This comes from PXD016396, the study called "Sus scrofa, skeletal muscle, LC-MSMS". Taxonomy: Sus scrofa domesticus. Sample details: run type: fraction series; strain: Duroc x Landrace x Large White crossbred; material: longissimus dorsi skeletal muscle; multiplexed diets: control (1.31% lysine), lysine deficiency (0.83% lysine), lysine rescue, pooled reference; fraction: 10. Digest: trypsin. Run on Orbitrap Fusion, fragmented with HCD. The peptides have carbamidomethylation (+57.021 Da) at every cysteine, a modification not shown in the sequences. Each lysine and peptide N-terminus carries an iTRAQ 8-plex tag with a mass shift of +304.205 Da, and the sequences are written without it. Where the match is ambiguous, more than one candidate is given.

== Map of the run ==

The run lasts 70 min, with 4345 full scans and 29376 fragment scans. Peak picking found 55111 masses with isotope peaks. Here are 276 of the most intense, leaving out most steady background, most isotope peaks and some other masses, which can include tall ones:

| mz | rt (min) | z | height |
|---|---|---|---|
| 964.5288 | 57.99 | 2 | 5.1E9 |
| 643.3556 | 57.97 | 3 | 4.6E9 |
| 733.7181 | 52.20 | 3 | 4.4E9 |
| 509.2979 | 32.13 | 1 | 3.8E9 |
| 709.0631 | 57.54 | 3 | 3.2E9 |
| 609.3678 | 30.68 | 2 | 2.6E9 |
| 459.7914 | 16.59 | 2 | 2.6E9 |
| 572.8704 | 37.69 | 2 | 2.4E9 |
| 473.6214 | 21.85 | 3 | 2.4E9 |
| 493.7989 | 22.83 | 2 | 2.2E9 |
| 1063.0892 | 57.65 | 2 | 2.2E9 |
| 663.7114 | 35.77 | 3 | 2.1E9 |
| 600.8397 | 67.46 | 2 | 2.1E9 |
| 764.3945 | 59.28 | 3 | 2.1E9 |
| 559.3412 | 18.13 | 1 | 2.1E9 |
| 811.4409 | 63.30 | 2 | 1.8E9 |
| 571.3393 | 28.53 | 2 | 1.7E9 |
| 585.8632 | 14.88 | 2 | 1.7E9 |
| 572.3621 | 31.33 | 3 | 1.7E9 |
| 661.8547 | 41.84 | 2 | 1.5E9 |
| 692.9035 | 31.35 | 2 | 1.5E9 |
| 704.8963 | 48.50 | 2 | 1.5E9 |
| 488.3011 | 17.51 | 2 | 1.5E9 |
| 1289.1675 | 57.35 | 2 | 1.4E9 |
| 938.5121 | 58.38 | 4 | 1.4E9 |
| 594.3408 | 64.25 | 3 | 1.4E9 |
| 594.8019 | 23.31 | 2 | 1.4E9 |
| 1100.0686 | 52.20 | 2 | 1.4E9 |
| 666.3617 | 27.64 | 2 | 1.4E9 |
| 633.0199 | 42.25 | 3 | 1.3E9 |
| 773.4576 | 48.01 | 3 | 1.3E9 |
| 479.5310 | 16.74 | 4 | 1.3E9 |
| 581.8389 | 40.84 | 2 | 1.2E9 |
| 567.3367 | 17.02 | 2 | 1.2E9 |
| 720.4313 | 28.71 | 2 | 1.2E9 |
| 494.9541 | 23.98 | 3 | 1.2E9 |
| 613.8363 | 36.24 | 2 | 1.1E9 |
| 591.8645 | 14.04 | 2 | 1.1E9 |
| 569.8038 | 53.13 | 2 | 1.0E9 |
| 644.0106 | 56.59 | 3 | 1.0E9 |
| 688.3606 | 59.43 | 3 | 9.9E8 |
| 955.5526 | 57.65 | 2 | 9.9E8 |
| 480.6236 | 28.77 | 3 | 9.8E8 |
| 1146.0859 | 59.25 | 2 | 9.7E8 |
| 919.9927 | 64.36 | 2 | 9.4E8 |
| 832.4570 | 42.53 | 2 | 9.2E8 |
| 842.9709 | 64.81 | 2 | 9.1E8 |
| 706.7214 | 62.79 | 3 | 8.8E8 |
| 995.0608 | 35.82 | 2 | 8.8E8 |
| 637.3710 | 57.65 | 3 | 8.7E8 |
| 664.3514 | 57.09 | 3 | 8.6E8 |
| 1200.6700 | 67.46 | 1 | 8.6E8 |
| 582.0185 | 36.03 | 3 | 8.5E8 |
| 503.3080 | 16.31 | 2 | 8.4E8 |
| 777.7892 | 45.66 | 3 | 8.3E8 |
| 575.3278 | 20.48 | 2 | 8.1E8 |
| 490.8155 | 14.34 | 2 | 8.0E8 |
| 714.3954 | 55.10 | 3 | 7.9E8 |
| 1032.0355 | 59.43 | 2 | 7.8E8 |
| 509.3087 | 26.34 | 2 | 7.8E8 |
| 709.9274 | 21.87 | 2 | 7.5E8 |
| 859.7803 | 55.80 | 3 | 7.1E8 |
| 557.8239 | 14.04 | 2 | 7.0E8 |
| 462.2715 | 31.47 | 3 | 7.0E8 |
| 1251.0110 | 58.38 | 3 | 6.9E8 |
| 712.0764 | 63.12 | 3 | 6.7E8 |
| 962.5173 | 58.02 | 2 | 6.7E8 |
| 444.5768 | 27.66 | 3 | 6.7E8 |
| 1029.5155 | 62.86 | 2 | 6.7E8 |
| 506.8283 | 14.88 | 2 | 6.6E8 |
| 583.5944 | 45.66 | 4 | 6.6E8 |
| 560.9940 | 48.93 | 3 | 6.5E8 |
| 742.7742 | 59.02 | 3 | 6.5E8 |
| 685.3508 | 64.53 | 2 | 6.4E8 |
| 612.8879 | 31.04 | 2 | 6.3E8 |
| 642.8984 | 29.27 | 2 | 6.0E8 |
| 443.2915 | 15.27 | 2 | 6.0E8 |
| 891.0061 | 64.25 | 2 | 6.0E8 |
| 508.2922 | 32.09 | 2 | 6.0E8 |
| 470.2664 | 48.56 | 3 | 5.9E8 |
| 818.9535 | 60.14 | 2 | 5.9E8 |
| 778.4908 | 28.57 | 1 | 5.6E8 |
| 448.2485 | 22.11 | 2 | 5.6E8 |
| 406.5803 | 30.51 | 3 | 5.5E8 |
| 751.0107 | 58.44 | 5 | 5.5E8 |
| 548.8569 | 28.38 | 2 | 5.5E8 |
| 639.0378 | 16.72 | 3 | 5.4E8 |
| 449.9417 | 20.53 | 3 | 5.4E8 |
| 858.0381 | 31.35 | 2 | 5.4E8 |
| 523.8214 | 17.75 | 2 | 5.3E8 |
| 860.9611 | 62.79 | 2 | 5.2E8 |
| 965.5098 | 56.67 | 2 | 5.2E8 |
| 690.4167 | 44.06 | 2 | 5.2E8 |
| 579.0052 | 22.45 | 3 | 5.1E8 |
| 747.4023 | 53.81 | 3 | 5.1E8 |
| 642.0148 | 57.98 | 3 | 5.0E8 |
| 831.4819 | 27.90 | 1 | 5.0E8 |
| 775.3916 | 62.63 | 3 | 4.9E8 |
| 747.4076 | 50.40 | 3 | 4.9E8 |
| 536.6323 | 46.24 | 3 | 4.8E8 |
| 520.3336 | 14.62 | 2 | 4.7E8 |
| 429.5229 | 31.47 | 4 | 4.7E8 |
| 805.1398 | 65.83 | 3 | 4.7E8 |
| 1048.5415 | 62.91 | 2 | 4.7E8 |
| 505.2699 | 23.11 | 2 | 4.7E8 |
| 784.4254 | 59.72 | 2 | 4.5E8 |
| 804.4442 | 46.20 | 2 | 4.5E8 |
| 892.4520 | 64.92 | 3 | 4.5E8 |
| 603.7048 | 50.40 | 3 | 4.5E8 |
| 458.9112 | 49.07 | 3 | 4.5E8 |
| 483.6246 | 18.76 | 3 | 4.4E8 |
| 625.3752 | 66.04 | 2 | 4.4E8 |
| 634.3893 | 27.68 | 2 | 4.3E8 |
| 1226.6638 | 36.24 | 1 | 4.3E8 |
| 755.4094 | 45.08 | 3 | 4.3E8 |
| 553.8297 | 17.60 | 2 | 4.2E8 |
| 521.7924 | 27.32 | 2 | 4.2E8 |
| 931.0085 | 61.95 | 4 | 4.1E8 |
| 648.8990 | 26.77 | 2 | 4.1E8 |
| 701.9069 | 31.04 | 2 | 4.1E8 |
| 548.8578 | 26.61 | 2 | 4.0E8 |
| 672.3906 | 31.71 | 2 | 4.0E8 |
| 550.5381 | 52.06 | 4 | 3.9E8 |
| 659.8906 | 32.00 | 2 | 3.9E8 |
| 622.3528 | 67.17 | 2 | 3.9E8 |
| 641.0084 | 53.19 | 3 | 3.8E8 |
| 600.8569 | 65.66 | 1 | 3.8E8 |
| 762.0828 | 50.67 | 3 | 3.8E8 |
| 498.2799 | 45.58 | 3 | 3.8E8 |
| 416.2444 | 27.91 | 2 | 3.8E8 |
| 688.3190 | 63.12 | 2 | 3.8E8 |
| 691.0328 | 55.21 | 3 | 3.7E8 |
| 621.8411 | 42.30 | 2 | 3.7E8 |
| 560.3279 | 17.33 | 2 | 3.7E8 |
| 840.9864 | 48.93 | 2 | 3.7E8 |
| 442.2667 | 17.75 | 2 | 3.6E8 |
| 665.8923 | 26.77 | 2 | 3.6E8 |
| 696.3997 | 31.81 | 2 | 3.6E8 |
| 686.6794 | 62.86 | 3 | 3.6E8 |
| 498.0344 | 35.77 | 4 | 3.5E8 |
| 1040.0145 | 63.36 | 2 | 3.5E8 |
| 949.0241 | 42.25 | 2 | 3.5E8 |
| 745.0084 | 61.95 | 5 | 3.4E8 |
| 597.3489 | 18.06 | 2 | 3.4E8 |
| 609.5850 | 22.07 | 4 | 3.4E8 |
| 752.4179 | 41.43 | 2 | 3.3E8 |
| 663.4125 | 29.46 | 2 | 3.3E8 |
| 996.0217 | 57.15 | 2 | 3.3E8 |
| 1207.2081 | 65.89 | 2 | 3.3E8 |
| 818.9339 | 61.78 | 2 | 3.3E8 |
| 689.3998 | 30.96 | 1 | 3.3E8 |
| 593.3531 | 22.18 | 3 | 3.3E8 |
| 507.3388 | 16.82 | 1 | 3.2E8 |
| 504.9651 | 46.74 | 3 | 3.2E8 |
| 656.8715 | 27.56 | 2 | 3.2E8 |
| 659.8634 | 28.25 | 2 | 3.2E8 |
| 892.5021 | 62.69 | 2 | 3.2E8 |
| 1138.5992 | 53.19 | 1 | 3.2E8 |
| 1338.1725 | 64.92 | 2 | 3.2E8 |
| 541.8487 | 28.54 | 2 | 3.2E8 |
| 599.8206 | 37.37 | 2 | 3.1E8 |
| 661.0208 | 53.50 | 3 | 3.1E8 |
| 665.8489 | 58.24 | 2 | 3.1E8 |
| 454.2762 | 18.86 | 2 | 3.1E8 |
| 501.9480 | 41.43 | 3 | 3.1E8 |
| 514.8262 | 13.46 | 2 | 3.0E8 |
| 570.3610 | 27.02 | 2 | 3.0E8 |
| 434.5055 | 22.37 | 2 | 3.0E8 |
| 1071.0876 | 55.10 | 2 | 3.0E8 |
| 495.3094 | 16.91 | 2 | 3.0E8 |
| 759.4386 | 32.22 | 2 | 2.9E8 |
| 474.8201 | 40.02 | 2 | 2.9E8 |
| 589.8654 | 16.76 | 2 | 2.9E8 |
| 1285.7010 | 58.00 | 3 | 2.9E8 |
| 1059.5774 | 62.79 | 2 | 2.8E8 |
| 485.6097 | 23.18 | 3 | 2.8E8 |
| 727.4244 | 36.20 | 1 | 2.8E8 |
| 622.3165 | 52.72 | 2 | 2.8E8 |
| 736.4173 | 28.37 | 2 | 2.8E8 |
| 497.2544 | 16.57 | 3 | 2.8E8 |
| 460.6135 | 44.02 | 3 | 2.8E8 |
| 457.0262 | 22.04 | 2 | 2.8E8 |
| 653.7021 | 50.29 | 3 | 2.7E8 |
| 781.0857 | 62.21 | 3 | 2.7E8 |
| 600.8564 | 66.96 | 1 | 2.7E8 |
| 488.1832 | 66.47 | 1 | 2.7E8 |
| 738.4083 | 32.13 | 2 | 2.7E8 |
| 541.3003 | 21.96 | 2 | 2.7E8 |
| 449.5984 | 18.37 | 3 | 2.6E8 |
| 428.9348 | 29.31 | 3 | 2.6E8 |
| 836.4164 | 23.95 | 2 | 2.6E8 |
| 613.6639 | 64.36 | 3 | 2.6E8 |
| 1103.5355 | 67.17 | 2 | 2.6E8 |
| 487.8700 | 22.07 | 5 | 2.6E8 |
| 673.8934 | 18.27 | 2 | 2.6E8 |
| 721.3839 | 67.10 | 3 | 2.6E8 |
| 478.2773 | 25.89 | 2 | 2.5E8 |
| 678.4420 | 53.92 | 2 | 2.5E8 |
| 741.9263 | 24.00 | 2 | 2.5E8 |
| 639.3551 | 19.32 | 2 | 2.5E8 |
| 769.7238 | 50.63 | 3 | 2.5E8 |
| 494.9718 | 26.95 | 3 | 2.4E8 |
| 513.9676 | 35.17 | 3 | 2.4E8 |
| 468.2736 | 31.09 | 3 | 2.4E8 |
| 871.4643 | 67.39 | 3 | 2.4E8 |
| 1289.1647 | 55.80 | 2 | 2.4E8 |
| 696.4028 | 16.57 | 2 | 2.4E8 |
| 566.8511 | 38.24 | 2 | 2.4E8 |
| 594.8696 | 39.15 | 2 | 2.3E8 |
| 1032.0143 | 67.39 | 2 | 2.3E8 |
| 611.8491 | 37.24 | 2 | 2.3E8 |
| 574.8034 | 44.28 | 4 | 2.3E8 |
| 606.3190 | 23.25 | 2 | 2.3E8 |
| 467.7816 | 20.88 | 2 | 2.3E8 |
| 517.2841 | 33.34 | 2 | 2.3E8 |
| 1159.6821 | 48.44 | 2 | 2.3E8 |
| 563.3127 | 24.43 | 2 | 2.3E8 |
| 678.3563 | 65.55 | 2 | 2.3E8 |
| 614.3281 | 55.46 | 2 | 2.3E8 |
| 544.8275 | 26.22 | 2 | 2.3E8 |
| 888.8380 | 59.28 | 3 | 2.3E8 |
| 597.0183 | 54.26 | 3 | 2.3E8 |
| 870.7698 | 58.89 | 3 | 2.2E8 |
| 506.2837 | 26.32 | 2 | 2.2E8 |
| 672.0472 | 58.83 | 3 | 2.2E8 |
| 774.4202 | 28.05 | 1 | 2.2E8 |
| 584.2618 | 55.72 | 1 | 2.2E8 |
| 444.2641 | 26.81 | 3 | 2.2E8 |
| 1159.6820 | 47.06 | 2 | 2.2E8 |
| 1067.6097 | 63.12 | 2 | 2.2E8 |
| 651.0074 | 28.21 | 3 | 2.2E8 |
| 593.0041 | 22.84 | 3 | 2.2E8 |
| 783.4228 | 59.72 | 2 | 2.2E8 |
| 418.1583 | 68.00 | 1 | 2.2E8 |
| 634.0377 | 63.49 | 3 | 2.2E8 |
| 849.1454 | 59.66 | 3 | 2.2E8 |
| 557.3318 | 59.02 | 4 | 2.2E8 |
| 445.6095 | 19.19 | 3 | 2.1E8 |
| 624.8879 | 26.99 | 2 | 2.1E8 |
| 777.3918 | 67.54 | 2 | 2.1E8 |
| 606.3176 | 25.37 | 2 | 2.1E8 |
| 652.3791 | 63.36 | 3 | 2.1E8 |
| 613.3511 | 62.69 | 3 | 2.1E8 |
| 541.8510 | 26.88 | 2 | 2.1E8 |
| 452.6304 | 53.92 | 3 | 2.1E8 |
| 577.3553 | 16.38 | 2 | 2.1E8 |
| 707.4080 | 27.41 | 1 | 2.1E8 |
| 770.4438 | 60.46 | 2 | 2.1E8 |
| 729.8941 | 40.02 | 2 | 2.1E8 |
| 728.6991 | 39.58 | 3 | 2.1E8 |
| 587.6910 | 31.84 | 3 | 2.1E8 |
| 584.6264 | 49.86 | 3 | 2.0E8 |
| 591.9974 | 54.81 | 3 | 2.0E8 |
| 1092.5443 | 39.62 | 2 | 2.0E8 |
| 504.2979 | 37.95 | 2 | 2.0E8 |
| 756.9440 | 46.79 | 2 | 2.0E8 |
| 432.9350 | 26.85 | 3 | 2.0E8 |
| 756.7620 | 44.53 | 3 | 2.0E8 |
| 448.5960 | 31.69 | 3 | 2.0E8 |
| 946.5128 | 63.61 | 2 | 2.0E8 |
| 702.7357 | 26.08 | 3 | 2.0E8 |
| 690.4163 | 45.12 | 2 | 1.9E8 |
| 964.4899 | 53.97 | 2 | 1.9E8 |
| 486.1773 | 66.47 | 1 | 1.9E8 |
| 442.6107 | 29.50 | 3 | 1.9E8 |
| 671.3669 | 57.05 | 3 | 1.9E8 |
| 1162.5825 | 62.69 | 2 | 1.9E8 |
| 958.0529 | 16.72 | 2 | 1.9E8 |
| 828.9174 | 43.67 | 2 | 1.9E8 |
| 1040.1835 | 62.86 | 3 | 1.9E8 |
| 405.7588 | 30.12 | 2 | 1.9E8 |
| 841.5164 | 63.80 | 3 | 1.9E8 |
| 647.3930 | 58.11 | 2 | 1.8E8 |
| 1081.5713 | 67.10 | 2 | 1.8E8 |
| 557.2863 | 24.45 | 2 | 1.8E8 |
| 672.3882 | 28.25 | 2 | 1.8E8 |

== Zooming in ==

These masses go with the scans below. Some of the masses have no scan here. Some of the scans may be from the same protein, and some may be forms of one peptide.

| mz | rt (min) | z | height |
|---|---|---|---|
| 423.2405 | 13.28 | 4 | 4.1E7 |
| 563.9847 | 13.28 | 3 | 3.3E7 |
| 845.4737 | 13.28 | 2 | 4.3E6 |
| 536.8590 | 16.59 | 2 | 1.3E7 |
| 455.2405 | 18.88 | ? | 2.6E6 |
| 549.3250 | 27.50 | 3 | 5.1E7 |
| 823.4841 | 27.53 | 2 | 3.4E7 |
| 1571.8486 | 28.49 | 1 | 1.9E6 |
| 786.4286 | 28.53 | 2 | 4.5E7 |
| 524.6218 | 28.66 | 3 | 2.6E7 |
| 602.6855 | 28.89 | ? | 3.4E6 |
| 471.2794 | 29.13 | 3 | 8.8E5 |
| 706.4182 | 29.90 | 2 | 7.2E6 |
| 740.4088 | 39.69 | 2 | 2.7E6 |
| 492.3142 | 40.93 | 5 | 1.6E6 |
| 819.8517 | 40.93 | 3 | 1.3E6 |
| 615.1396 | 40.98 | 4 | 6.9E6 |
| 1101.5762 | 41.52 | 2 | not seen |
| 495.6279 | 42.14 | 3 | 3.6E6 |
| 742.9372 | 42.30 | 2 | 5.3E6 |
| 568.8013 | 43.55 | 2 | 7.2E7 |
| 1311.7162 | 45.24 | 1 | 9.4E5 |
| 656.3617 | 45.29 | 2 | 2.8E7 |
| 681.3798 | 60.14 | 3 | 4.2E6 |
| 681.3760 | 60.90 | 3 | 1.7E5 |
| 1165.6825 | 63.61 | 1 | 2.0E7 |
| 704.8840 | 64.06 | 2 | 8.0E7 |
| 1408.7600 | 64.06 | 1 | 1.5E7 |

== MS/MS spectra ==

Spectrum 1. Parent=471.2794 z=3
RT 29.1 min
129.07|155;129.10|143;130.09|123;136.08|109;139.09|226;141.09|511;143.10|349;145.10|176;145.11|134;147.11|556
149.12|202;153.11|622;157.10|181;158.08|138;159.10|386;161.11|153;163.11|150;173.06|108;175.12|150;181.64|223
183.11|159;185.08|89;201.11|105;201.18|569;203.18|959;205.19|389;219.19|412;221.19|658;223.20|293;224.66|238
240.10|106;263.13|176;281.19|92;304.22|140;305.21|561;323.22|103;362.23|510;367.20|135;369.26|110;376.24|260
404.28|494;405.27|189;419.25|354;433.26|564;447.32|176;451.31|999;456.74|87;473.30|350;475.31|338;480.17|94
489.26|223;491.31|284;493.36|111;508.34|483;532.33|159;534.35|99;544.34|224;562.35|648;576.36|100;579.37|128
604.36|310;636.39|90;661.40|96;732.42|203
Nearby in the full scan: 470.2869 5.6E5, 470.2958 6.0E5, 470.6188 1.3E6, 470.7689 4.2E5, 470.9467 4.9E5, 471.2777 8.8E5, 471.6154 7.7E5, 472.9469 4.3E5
Peak labels: y1 at 451.31; y2 at 508.34; y3 at 579.37; y4 at 636.39; b1 at 404.28; b2 at 491.31; b3 at 562.35; b2-H2O at 473.30; b3-H2O at 544.34; a3 at 534.35; cleaved tag at 305.21
Peptide call: VSAVN(deam)GAGK
Confidence: 95%

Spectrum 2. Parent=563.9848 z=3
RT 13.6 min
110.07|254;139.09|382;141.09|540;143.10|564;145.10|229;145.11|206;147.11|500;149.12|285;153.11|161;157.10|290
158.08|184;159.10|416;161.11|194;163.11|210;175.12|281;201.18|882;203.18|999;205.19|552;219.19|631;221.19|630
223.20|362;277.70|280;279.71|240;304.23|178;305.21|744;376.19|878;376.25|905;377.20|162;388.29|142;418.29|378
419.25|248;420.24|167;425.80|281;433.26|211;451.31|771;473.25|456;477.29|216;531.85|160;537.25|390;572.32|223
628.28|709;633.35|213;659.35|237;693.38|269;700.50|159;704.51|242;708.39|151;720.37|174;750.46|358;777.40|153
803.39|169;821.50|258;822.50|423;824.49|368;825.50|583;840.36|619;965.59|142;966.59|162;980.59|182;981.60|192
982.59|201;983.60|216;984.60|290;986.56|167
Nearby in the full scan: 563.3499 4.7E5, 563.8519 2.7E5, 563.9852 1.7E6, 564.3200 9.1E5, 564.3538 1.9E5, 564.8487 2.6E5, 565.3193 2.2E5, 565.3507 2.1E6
Peak labels: y1 at 175.12; y4 at 376.19; y6 at 628.28; y8 at 840.36; b1 at 418.29; b2(2+) at 425.80; b4(2+) at 531.85; immonium H at 110.07
Peptide call: LKPDHDGGSR
Confidence: 98%

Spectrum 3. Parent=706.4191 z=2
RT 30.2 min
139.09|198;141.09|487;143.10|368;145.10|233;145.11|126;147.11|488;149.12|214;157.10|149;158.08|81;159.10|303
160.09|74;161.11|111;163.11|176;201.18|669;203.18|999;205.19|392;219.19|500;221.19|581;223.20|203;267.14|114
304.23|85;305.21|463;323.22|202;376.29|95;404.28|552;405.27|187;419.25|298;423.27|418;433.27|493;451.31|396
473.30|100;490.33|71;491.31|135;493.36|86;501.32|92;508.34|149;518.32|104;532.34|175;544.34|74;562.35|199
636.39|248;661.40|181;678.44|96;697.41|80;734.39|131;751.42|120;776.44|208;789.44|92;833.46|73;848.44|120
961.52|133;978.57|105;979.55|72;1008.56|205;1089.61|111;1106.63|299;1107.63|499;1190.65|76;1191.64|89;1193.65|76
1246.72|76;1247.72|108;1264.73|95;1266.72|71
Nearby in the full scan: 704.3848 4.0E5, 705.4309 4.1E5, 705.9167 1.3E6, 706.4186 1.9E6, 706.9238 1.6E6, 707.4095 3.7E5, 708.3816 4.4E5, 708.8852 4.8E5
Same neutral mass as scan 1, at another charge. Shared peaks include that scan's b1, b2, b3, y1, y2 and y4.
Peak labels: y1 at 451.31; y2 at 508.34; y4 at 636.39; y5 at 751.42; y8 at 1008.56; b1 at 404.28; b2 at 491.31; b3 at 562.35; b5 at 776.44; b6 at 833.46; b8 at 961.52; y2-H2O at 490.33; y5-NH3 at 734.39; b2-H2O at 473.30; b3-H2O at 544.34; a1 at 376.29; precursor-H2O(2+) at 697.41
Peptide call: VSAVN(deam)GAGK
Confidence: 99%

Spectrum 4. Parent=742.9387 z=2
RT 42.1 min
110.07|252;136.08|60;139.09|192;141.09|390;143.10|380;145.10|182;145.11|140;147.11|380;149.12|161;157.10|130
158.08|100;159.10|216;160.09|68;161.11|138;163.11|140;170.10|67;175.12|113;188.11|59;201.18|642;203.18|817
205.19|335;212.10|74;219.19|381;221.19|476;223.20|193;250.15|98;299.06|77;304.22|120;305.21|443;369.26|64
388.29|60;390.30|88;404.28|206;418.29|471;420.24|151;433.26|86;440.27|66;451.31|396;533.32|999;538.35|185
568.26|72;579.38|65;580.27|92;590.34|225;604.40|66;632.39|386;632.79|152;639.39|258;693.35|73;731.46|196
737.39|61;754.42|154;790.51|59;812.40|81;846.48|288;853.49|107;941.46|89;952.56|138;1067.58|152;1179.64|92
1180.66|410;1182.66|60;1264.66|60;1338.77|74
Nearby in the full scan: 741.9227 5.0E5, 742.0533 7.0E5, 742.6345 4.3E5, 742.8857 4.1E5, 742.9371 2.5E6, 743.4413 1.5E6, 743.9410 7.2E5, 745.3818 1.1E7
Peak labels: y1 at 451.31; y2 at 538.35; y3 at 639.39; y4 at 754.42; y5 at 853.49; y6 at 952.56; y7 at 1067.58; b1 at 418.29; b2 at 533.32; b3 at 632.39; b4 at 731.46; b5 at 846.48; y4-NH3 at 737.39; a1 at 390.30; a3 at 604.40
Peptide call: LDVVDTSK
Confidence: 99%

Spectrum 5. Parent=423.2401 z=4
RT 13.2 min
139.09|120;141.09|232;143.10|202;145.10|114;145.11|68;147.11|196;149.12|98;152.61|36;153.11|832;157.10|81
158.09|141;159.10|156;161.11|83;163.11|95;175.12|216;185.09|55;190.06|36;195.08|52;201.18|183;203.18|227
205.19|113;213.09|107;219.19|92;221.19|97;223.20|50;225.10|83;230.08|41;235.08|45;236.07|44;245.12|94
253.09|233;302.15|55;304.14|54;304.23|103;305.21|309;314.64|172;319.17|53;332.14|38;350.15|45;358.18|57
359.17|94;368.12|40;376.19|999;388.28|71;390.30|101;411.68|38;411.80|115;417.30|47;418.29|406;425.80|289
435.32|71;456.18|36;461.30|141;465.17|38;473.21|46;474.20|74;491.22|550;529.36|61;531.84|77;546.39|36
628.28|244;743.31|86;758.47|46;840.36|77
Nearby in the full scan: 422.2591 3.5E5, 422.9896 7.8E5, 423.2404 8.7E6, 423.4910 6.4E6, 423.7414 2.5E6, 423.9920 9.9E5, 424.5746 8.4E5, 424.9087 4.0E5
The same neutral mass as scan 2, at another charge and at about the same time. Recurring here: scan 2's b1, b2(2+), b4(2+), y1, y4, y6 and y8.
Peak labels: y1 at 175.12; y3 at 319.17; y4 at 376.19; y5 at 491.22; y6 at 628.28; y6(2+) at 314.64; y7 at 743.31; y8 at 840.36; b1 at 418.29; b2(2+) at 425.80; b4(2+) at 531.84; y1-NH3 at 158.09; y2-NH3 at 245.12; y3-NH3 at 302.15; y4-H2O at 358.18; y4-NH3 at 359.17; y5-H2O at 473.21; y5-NH3 at 474.20; y8-H2O(2+) at 411.68; a1 at 390.30; internal PD-CO at 185.09; internal PD at 213.09; internal DH-CO at 225.10; internal DGG at 230.08; internal DH at 253.09; internal DHD at 368.12; internal PDHD at 465.17
Peptide call: LKPDHDGGSR
Confidence: 99%

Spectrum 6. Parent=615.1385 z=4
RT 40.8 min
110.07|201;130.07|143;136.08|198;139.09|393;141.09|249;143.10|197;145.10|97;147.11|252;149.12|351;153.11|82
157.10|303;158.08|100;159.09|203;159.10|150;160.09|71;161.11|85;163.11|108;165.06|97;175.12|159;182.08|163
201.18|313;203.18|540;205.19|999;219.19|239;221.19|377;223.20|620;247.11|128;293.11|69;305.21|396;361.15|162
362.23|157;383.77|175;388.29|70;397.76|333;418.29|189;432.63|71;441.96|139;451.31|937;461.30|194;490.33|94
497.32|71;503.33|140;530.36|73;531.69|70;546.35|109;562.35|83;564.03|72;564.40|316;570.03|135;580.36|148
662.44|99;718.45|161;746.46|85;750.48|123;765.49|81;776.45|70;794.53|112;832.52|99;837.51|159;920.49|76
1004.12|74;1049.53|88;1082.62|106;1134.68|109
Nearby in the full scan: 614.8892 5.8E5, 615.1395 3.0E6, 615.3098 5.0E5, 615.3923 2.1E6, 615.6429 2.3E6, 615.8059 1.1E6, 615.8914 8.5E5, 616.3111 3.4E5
Peak labels: y1 at 451.31; y2 at 564.40; y3 at 750.48; y4 at 837.51; y7 at 1134.68; y9(2+) at 832.52; b1 at 362.23; b2 at 794.53; b2(2+) at 397.76; b4(2+) at 662.44; b4(3+) at 441.96; b6(3+) at 503.33; b8(3+) at 570.03; b10(2+) at 1004.12; immonium W at 159.09
Peptide call: GKPKPSISWLK
Confidence: 99%

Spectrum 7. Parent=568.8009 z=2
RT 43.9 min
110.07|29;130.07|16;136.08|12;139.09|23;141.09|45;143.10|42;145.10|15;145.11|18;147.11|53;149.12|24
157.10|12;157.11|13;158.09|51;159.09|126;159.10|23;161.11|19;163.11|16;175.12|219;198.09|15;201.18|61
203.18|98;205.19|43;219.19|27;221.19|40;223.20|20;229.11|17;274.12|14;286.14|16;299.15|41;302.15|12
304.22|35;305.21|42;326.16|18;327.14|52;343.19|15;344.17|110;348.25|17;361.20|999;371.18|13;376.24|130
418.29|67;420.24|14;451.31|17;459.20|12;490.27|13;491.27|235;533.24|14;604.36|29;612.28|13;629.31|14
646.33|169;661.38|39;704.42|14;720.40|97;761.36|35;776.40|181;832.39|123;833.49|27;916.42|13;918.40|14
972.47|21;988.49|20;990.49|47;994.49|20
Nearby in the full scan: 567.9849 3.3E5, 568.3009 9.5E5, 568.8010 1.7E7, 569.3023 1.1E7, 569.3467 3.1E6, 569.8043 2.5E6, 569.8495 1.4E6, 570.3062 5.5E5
Peak labels: y1 at 175.12; y2 at 361.20; y4 at 533.24; y5 at 646.33; y6 at 761.36; b1 at 376.24; b2 at 491.27; b3 at 604.36; b4 at 661.38; b5 at 776.40; y1-NH3 at 158.09; y2-NH3 at 344.17; y3-NH3 at 459.20; y5-NH3 at 629.31; a1 at 348.25; internal DLG at 286.14; immonium W at 159.09
Peptide call: ADLGDWR
Confidence: 99%

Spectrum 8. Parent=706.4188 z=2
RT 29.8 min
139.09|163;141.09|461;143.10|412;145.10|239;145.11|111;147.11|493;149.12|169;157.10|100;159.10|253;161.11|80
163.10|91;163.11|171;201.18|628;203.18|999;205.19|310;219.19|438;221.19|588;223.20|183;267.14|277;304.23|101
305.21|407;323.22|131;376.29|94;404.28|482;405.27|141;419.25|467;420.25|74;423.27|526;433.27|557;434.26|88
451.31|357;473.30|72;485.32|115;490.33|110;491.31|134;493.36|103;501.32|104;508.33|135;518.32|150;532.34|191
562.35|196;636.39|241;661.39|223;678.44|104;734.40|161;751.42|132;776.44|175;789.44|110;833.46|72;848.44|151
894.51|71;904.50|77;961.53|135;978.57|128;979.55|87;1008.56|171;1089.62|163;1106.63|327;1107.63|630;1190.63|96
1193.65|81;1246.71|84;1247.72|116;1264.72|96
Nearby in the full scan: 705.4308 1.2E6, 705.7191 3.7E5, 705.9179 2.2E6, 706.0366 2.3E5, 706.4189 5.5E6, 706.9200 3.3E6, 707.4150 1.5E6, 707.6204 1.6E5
The same precursor as scan 3 and at about the same time. The peaks in common include scan 3's b5, b6, b8, y1, y2, y4, y5 and y8.
Peak labels: y1 at 451.31; y2 at 508.33; y4 at 636.39; y5 at 751.42; y8 at 1008.56; b1 at 404.28; b2 at 491.31; b3 at 562.35; b5 at 776.44; b6 at 833.46; b7 at 904.50; b8 at 961.53; y2-H2O at 490.33; y5-NH3 at 734.40; b2-H2O at 473.30; a1 at 376.29
Peptide call: VSAVN(deam)GAGK
Confidence: 99%

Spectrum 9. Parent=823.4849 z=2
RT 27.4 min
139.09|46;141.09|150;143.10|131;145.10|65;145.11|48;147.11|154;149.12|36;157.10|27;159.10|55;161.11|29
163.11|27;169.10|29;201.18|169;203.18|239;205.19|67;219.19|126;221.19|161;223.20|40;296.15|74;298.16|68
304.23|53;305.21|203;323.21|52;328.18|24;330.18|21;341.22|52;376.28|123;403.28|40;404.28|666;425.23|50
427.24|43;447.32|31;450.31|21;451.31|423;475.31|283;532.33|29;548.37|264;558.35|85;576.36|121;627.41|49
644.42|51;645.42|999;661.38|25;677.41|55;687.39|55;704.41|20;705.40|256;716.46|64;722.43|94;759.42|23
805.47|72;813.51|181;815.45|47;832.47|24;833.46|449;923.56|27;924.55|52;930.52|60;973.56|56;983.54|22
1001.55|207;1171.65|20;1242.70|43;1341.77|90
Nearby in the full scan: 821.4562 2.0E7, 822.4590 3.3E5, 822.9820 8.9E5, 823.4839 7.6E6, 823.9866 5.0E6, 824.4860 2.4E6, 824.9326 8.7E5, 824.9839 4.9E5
Peak labels: y1 at 451.31; y2 at 548.37; y3 at 645.42; y4 at 716.46; y5 at 813.51; y8 at 1171.65; y9 at 1242.70; b1 at 404.28; b2 at 475.31; b3 at 576.36; b4 at 705.40; b5 at 833.46; b6 at 930.52; b7 at 1001.55; y3-H2O at 627.41; y6-NH3 at 924.55; b3-H2O at 558.35; b4-H2O at 687.39; b5-H2O at 815.45; b7-H2O at 983.54; a1 at 376.28; a2 at 447.32; a4 at 677.41; a5 at 805.47; a7 at 973.56; internal PA at 169.10
Peptide call: VATEQPAPPK
Confidence: 99%

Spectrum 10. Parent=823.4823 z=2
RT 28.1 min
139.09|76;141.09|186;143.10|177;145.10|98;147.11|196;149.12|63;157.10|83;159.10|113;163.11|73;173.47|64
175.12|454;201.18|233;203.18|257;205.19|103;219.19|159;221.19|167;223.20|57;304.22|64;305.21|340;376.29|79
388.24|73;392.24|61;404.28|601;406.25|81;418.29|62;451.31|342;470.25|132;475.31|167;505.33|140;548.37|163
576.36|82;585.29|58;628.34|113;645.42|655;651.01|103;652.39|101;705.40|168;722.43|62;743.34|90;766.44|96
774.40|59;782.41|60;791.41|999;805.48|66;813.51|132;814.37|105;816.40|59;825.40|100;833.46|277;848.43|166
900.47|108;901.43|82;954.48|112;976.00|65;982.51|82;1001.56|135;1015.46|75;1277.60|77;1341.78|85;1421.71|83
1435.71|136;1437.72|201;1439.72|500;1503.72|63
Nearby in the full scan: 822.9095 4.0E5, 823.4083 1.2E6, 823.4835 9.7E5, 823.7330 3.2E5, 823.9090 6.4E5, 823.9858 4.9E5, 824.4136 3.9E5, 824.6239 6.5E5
The same precursor as scan 9. Recurring here: scan 9's b3, b4, b5, b7, y1, y2, y3 and y5.
Peak labels: y1 at 451.31; y2 at 548.37; y3 at 645.42; y5 at 813.51; b1 at 404.28; b2 at 475.31; b3 at 576.36; b4 at 705.40; b5 at 833.46; b7 at 1001.56; a1 at 376.29
Peptide call: VATEQPAPPK
Confidence: 99%

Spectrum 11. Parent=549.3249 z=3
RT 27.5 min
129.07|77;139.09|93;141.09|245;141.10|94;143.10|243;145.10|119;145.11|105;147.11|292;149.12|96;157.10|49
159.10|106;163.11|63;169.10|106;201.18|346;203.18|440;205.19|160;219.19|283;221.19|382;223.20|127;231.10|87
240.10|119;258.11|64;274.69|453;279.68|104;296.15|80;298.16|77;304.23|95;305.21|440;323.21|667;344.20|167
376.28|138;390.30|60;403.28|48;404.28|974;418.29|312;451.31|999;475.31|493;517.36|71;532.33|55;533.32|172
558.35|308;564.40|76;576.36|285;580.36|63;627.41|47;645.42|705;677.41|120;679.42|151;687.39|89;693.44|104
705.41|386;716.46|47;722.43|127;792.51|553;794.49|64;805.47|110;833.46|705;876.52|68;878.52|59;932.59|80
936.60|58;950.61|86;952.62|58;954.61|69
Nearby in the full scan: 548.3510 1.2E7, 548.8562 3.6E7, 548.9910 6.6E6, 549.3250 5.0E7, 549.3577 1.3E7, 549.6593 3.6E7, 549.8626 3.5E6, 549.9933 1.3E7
Same neutral mass as scan 9, in a different charge state and at about the same time. Shared peaks include that scan's b1, b2, b3, b4, b5, y1, y3 and y4.
Peak labels: y1 at 451.31; y2(2+) at 274.69; y3 at 645.42; y3(2+) at 323.21; y4 at 716.46; b1 at 404.28; b2 at 475.31; b3 at 576.36; b4 at 705.41; b5 at 833.46; y3-H2O at 627.41; b3-H2O at 558.35; b4-H2O at 687.39; a1 at 376.28; a4 at 677.41; a5 at 805.47; internal PA-CO at 141.10; internal PA at 169.10; internal TE at 231.10; internal EQ-H2O at 240.10; internal EQ at 258.11
Peptide call: VATEQPAPPK
Confidence: 99%

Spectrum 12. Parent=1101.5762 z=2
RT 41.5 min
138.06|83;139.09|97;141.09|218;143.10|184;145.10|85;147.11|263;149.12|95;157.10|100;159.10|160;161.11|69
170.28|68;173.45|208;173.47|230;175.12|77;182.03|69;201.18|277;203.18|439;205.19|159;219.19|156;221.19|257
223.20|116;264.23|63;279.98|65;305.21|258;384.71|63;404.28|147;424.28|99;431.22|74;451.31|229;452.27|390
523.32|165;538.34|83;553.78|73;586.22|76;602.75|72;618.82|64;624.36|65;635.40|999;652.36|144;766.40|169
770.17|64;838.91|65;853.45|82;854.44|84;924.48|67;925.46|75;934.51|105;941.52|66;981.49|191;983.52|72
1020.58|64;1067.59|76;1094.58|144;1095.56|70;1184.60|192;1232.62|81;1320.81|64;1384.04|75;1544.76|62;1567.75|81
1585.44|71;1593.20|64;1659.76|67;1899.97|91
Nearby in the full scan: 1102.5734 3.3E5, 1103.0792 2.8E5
Peak labels: y1 at 451.31; y2 at 538.34; y3 at 635.40; y6 at 934.51; b1 at 452.27; b2 at 523.32; b3 at 652.36; b4 at 766.40; b5 at 853.45; b6 at 924.48; b7 at 981.49; b8 at 1094.58; b13 at 1567.75; a1 at 424.28; a3 at 624.36
Peptide call: FAENSAGLSSPSDPSK
Confidence: 99%

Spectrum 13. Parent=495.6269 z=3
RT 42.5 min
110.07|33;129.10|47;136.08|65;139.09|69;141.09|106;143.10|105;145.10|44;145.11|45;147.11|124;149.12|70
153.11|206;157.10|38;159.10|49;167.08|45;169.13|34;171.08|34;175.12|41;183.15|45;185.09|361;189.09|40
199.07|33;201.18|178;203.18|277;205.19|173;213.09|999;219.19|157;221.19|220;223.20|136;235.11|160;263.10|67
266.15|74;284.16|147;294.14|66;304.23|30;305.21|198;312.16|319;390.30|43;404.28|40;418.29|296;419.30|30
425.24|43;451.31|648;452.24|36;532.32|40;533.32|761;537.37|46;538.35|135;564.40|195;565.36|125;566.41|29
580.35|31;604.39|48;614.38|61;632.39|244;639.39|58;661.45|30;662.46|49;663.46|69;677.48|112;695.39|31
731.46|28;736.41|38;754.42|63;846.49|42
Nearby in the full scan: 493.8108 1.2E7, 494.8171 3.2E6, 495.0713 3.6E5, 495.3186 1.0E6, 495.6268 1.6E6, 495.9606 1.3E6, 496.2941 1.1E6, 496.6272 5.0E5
Same neutral mass as scan 4, in a different charge state and at about the same time. Shared peaks include scan 4's b2, b3, b4, b5, y1, y2, y3 and y4.
Peak labels: y1 at 451.31; y2 at 538.35; y3 at 639.39; y4 at 754.42; b1 at 418.29; b2 at 533.32; b3 at 632.39; b4 at 731.46; b5 at 846.49; y4-H2O at 736.41; b3-H2O at 614.38; a1 at 390.30; a3 at 604.39
Peptide call: LDVVDTSK
Confidence: 99%

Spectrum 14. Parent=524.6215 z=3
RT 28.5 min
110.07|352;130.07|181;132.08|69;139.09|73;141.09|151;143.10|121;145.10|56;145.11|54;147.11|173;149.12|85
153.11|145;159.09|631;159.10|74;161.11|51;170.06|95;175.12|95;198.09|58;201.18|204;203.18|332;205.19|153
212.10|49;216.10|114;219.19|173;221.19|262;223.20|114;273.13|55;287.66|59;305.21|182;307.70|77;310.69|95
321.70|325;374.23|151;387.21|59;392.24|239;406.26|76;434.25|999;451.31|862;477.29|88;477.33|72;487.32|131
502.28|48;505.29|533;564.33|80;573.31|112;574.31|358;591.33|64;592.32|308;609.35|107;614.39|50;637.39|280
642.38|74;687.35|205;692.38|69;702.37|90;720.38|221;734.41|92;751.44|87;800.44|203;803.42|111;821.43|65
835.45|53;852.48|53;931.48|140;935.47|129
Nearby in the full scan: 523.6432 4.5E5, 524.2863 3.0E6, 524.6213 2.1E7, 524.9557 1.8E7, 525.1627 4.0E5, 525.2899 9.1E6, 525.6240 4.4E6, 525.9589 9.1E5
Peak labels: y1 at 451.31; y2 at 637.39; y3 at 751.44; y4 at 852.48; b1 at 434.25; b2 at 505.29; b3 at 592.32; b4 at 720.38; b5 at 821.43; b6 at 935.47; y2-NH3(2+) at 310.69; y3-NH3 at 734.41; y4-NH3 at 835.45; b3-H2O at 574.31; b4-H2O at 702.37; b5-H2O at 803.42; a1 at 406.26; a2 at 477.29; a3 at 564.33; a4 at 692.38; internal SQ-H2O at 198.09; internal SQ at 216.10; immonium W at 159.09
Peptide call: EASQTNWK
Confidence: 99%

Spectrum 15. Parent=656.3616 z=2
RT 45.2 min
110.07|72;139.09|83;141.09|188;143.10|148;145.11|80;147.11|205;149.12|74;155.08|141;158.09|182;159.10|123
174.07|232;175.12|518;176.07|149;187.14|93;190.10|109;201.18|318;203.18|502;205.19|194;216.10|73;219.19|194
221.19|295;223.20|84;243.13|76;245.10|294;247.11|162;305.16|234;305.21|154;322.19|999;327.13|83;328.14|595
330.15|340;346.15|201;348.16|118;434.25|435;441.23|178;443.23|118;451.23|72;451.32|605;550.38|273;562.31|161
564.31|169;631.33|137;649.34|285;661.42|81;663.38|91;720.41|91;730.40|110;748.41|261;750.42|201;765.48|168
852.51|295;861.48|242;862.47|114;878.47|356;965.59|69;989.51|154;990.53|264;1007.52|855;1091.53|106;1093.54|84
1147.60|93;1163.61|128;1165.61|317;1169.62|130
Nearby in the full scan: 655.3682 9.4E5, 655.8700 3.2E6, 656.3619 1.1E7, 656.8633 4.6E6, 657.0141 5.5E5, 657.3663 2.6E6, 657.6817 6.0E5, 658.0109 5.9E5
Peak labels: y1 at 175.12; y2 at 322.19; y3 at 451.23; y4 at 564.31; y5 at 663.38; y6 at 750.42; y7 at 878.47; b1 at 434.25; b2 at 562.31; b3 at 649.34; b4 at 748.41; b5 at 861.48; b6 at 990.53; y1-NH3 at 158.09; y2-NH3 at 305.16; b3-H2O at 631.33; b4-H2O at 730.40
Peptide call: EQSVLEFR
Confidence: 99%

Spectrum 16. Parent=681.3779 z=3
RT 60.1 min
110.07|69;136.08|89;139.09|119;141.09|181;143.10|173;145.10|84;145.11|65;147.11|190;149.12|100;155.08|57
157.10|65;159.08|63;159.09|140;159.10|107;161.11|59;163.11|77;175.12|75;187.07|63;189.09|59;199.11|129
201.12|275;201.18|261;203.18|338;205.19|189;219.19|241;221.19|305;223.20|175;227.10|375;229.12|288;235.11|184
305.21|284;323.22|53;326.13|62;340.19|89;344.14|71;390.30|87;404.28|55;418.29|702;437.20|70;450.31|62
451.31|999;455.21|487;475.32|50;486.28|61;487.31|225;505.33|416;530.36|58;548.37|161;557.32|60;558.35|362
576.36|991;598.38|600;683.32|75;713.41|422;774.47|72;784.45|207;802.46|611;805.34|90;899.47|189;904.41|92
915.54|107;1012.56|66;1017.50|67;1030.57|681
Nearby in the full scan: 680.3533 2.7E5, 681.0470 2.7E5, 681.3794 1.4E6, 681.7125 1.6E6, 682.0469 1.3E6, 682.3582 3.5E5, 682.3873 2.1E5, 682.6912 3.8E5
Peak labels: y1 at 451.31; y2 at 598.38; y3 at 713.41; y4 at 784.45; y5 at 899.47; y6 at 1012.56; b1 at 418.29; b2 at 505.33; b3 at 576.36; b5 at 802.46; b6 at 915.54; b7 at 1030.57; b2-H2O at 487.31; b3-H2O at 558.35; a1 at 390.30; a3 at 548.37; a5 at 774.47; internal SA at 159.08; internal DA at 187.07; internal PE-CO at 199.11; internal LD-CO at 201.12; internal PE at 227.10; internal LD at 229.12; internal DID at 344.14; internal PELD at 455.21; internal PELDID at 683.32
Peptide call: LSAPELDIDAN(deam)FK
Confidence: 99%

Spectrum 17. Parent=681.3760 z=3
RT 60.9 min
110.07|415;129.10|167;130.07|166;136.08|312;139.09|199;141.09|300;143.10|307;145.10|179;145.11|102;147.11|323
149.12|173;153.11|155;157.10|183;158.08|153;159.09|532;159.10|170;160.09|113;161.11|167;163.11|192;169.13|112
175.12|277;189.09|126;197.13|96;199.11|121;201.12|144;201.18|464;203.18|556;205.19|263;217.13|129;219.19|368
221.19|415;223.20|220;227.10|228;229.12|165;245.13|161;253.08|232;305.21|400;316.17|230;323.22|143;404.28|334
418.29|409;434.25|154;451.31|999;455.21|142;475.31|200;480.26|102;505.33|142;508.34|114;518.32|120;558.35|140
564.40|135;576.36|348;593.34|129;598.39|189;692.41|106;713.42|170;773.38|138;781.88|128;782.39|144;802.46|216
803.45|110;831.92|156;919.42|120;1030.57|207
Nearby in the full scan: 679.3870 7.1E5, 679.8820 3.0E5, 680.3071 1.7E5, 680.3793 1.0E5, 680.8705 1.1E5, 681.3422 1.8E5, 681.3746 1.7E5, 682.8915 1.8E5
Same precursor as scan 16. Recurring here: scan 16's b1, b2, b3, b5, b7, y1, y2 and y3.
Peak labels: y1 at 451.31; y2 at 598.39; y3 at 713.42; b1 at 418.29; b2 at 505.33; b3 at 576.36; b5 at 802.46; b7 at 1030.57; b3-H2O at 558.35
Peptide call: LSAPELDIDAN(deam)FK
Confidence: 98%

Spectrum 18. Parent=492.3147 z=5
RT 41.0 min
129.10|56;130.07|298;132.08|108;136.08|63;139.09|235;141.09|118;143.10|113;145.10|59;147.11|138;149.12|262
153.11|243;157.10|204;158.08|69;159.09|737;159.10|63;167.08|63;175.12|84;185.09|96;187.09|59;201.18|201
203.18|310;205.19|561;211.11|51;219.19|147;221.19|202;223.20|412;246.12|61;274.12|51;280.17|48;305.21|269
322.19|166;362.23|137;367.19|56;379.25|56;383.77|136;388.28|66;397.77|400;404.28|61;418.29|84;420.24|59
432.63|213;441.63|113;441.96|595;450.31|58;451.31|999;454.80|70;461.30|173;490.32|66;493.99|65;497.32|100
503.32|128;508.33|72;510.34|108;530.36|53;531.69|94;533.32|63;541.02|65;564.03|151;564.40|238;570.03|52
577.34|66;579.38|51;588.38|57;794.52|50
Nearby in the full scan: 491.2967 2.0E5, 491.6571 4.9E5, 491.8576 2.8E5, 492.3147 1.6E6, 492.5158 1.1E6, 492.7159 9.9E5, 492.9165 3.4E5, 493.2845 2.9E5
The same neutral mass as scan 6, at another charge and at about the same time. The peaks in common include scan 6's b1, b2, b2(2+), b4(3+), b6(3+), b8(3+), y1 and y2.
Peak labels: y1 at 451.31; y2 at 564.40; b1 at 362.23; b2 at 794.52; b2(2+) at 397.77; b4(3+) at 441.96; b6(3+) at 503.32; b7(3+) at 541.02; b8(3+) at 570.03; immonium W at 159.09; cleaved tag at 305.21
Peptide call: GKPKPSISWLK
Confidence: 99%

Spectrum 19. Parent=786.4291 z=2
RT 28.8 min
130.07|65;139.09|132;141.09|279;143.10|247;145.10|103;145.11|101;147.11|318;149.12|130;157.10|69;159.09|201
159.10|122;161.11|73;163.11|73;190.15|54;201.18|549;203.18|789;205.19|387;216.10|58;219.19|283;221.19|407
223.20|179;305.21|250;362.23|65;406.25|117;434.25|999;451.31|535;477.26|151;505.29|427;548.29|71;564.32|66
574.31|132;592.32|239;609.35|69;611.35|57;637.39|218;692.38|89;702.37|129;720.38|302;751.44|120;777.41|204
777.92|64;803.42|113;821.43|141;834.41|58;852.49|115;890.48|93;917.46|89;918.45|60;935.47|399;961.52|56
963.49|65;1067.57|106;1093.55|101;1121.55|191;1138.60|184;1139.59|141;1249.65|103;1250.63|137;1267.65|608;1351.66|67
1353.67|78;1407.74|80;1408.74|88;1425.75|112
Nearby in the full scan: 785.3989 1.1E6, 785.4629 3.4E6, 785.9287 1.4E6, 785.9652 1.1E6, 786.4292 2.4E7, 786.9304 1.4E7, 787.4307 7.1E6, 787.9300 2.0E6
The same neutral mass as scan 14, in a different charge state and at about the same time. The peaks in common include scan 14's b3, b4, b5, b6, y1, y2, y3 and y4.
Peak labels: y1 at 451.31; y2 at 637.39; y3 at 751.44; y4 at 852.49; y6 at 1067.57; y7 at 1138.60; b1 at 434.25; b2 at 505.29; b3 at 592.32; b4 at 720.38; b5 at 821.43; b6 at 935.47; b7 at 1121.55; b3-H2O at 574.31; b4-H2O at 702.37; b5-H2O at 803.42; b6-H2O at 917.46; b6-NH3 at 918.45; a1 at 406.25; a3 at 564.32; a4 at 692.38; a7 at 1093.55; precursor-NH3(2+) at 777.92; internal SQ at 216.10; immonium W at 159.09
Peptide call: EASQTNWK
Confidence: 99%

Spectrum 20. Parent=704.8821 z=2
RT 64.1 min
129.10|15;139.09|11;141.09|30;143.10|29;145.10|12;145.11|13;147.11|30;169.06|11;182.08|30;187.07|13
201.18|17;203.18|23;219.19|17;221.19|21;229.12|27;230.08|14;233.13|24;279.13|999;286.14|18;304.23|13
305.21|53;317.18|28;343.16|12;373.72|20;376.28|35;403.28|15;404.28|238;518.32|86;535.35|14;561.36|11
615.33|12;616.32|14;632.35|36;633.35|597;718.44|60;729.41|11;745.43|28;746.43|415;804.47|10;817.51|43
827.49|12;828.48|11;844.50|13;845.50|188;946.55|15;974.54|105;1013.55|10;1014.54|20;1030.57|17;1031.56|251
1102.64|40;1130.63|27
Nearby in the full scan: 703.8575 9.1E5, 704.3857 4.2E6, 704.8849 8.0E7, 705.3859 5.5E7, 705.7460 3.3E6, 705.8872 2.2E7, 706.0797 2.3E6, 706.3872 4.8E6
Peak labels: y1 at 182.08; y2 at 279.13; b1 at 404.28; b2 at 518.32; b3 at 633.35; b4 at 746.43; b5 at 845.50; b6 at 974.54; b7 at 1031.56; b8 at 1130.63; b3-H2O at 615.33; b3-NH3 at 616.32; b4-NH3 at 729.41; b5-H2O at 827.49; b5-NH3 at 828.48; b7-H2O at 1013.55; b7-NH3 at 1014.54; a1 at 376.28; a4 at 718.44; a5 at 817.51; a6 at 946.55; a8 at 1102.64; internal EG-H2O at 169.06; internal EG at 187.07; internal DL at 229.12; internal ND at 230.08; internal VEG at 286.14; internal NDL at 343.16
Peptide call: VNDLVEGVPY
Confidence: 99%

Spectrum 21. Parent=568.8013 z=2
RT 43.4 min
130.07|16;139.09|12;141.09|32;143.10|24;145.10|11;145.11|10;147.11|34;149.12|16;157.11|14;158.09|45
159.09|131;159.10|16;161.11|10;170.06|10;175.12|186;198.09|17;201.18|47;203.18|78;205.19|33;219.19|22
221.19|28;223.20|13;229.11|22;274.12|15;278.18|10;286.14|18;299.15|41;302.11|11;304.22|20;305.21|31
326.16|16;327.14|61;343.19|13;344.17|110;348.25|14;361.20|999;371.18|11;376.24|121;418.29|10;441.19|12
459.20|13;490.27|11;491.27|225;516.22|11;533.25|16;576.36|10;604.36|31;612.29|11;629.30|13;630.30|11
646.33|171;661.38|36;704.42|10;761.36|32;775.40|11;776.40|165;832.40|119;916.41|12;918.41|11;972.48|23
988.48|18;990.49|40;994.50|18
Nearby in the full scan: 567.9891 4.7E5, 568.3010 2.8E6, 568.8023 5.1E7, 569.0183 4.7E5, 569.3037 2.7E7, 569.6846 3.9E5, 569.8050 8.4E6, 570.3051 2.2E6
The same precursor as scan 7 and at about the same time. Shared peaks include that scan's b3, b4, b5, y1, y2, y4, y5 and y6.
Peak labels: y1 at 175.12; y2 at 361.20; y4 at 533.25; y5 at 646.33; y6 at 761.36; b1 at 376.24; b2 at 491.27; b3 at 604.36; b4 at 661.38; b5 at 776.40; y1-H2O at 157.11; y1-NH3 at 158.09; y2-NH3 at 344.17; y3-NH3 at 459.20; y4-NH3 at 516.22; y5-NH3 at 629.30; a1 at 348.25; a3 at 576.36; internal DW-CO at 274.12; internal DLG at 286.14; internal DW at 302.11; immonium W at 159.09
Peptide call: ADLGDWR
Confidence: 99%

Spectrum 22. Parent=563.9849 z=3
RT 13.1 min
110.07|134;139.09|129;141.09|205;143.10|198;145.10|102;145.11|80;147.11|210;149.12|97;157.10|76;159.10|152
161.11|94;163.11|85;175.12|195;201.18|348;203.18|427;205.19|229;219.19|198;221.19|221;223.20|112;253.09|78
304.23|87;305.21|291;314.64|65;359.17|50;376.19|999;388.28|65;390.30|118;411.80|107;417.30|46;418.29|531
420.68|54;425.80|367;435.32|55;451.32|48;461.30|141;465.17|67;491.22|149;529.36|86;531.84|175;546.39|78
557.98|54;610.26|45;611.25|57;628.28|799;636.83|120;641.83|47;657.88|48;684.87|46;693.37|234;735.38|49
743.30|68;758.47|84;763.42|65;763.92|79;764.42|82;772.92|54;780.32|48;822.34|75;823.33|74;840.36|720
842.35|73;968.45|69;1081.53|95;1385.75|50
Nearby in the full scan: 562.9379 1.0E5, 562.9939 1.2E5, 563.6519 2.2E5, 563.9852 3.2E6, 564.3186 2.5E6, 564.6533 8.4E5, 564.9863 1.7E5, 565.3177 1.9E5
Same precursor as scan 2 and at about the same time. The peaks in common include scan 2's b1, b2(2+), b4(2+), y1, y4, y6 and y8.
Peak labels: y1 at 175.12; y4 at 376.19; y5 at 491.22; y6 at 628.28; y6(2+) at 314.64; y7 at 743.30; y8 at 840.36; y8(2+) at 420.68; y9(2+) at 636.83; b1 at 418.29; b2(2+) at 425.80; b4(2+) at 531.84; b6(2+) at 657.88; y4-NH3 at 359.17; y6-H2O at 610.26; y6-NH3 at 611.25; y8-H2O at 822.34; y8-NH3 at 823.33; a1 at 390.30; precursor-H2O(3+) at 557.98; internal DH at 253.09; internal PDHD at 465.17; immonium H at 110.07
Peptide call: LKPDHDGGSR
Confidence: 99%

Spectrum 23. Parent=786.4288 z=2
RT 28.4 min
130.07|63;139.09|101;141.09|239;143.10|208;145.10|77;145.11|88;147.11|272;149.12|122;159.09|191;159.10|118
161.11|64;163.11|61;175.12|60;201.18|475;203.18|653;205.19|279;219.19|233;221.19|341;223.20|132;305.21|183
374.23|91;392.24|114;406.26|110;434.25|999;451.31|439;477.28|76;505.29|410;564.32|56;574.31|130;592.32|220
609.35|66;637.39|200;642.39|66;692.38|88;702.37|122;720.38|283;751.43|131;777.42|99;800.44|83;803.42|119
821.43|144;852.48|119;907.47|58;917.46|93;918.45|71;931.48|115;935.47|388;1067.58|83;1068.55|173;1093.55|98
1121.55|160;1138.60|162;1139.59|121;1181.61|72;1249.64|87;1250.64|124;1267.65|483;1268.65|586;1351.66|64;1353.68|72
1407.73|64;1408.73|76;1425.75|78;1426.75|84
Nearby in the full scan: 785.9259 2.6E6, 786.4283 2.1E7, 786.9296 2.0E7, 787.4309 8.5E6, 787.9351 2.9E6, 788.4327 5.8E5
The same neutral mass as scan 14, at another charge and at about the same time. The peaks in common include that scan's b3, b4, b5, b6, y1, y2, y3 and y4.
Peak labels: y1 at 451.31; y2 at 637.39; y3 at 751.43; y4 at 852.48; y6 at 1067.58; y7 at 1138.60; b1 at 434.25; b2 at 505.29; b3 at 592.32; b4 at 720.38; b5 at 821.43; b6 at 935.47; b7 at 1121.55; b3-H2O at 574.31; b4-H2O at 702.37; b5-H2O at 803.42; b6-H2O at 917.46; b6-NH3 at 918.45; a1 at 406.26; a3 at 564.32; a4 at 692.38; a6 at 907.47; a7 at 1093.55; precursor-H2O(2+) at 777.42; immonium W at 159.09
Peptide call: EASQTNWK
Confidence: 99%

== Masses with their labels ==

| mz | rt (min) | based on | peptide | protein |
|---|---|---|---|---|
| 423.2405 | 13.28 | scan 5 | LKPDHDGGSR | Titin (A0A480SN35) |
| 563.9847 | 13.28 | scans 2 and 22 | LKPDHDGGSR | Titin (A0A480SN35) |
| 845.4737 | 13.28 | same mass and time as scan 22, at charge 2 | LKPDHDGGSR | Titin (A0A480SN35) |
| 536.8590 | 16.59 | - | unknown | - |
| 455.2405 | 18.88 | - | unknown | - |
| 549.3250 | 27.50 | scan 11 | VATEQPAPPK | Titin (A0A480SN35) |
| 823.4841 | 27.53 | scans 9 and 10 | VATEQPAPPK | Titin (A0A480SN35) |
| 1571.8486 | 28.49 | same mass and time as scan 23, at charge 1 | EASQTNWK | Titin (A0A480SN35) |
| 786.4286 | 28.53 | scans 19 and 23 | EASQTNWK | Titin (A0A480SN35) |
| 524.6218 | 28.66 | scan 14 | EASQTNWK | Titin (A0A480SN35) |
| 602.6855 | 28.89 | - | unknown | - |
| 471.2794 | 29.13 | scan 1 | VSAVN(deam)GAGK | Titin (A0A480SN35) |
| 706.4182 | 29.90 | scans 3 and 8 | VSAVN(deam)GAGK | Titin (A0A480SN35) |
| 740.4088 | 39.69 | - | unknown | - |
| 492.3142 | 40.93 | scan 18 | GKPKPSISWLK | Titin (A0A480SN35) |
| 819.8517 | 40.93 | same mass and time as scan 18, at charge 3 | GKPKPSISWLK | Titin (A0A480SN35) |
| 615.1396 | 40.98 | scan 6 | GKPKPSISWLK | Titin (A0A480SN35) |
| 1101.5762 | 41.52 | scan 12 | FAENSAGLSSPSDPSK | Titin (A0A480SN35) |
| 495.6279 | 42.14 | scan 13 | LDVVDTSK | Titin (A0A480SN35) |
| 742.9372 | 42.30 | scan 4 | LDVVDTSK | Titin (A0A480SN35) |
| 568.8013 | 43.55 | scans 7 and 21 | ADLGDWR | Titin (A0A480SN35) |
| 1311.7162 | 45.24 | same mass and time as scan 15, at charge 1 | EQSVLEFR | Titin (A0A480SN35) |
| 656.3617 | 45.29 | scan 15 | EQSVLEFR | Titin (A0A480SN35) |
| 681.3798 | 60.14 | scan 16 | LSAPELDIDAN(deam)FK | Titin (A0A480SN35) |
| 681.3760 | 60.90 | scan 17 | LSAPELDIDAN(deam)FK | Titin (A0A480SN35) |
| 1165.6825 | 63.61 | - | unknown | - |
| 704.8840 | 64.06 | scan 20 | VNDLVEGVPY | Titin (A0A480SN35) |
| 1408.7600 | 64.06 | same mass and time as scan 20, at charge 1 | VNDLVEGVPY | Titin (A0A480SN35) |

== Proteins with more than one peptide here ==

- Scans 1, 2, 3, 4, 5, 6, 7, 8, 9, 10, 11, 12, 13, 14, 15, 16, 17, 18, 19, 20, 21, 22 and 23: 11 peptides of Titin (A0A480SN35). These scans cover residues 22302-22309, 22364-22374, 22473-22480, 22607-22622, 23070-23076, 23103-23111, 23127-23139, 23284-23293, 23316-23325, 23327-23334 and 23342-23351 of its 28113 residues.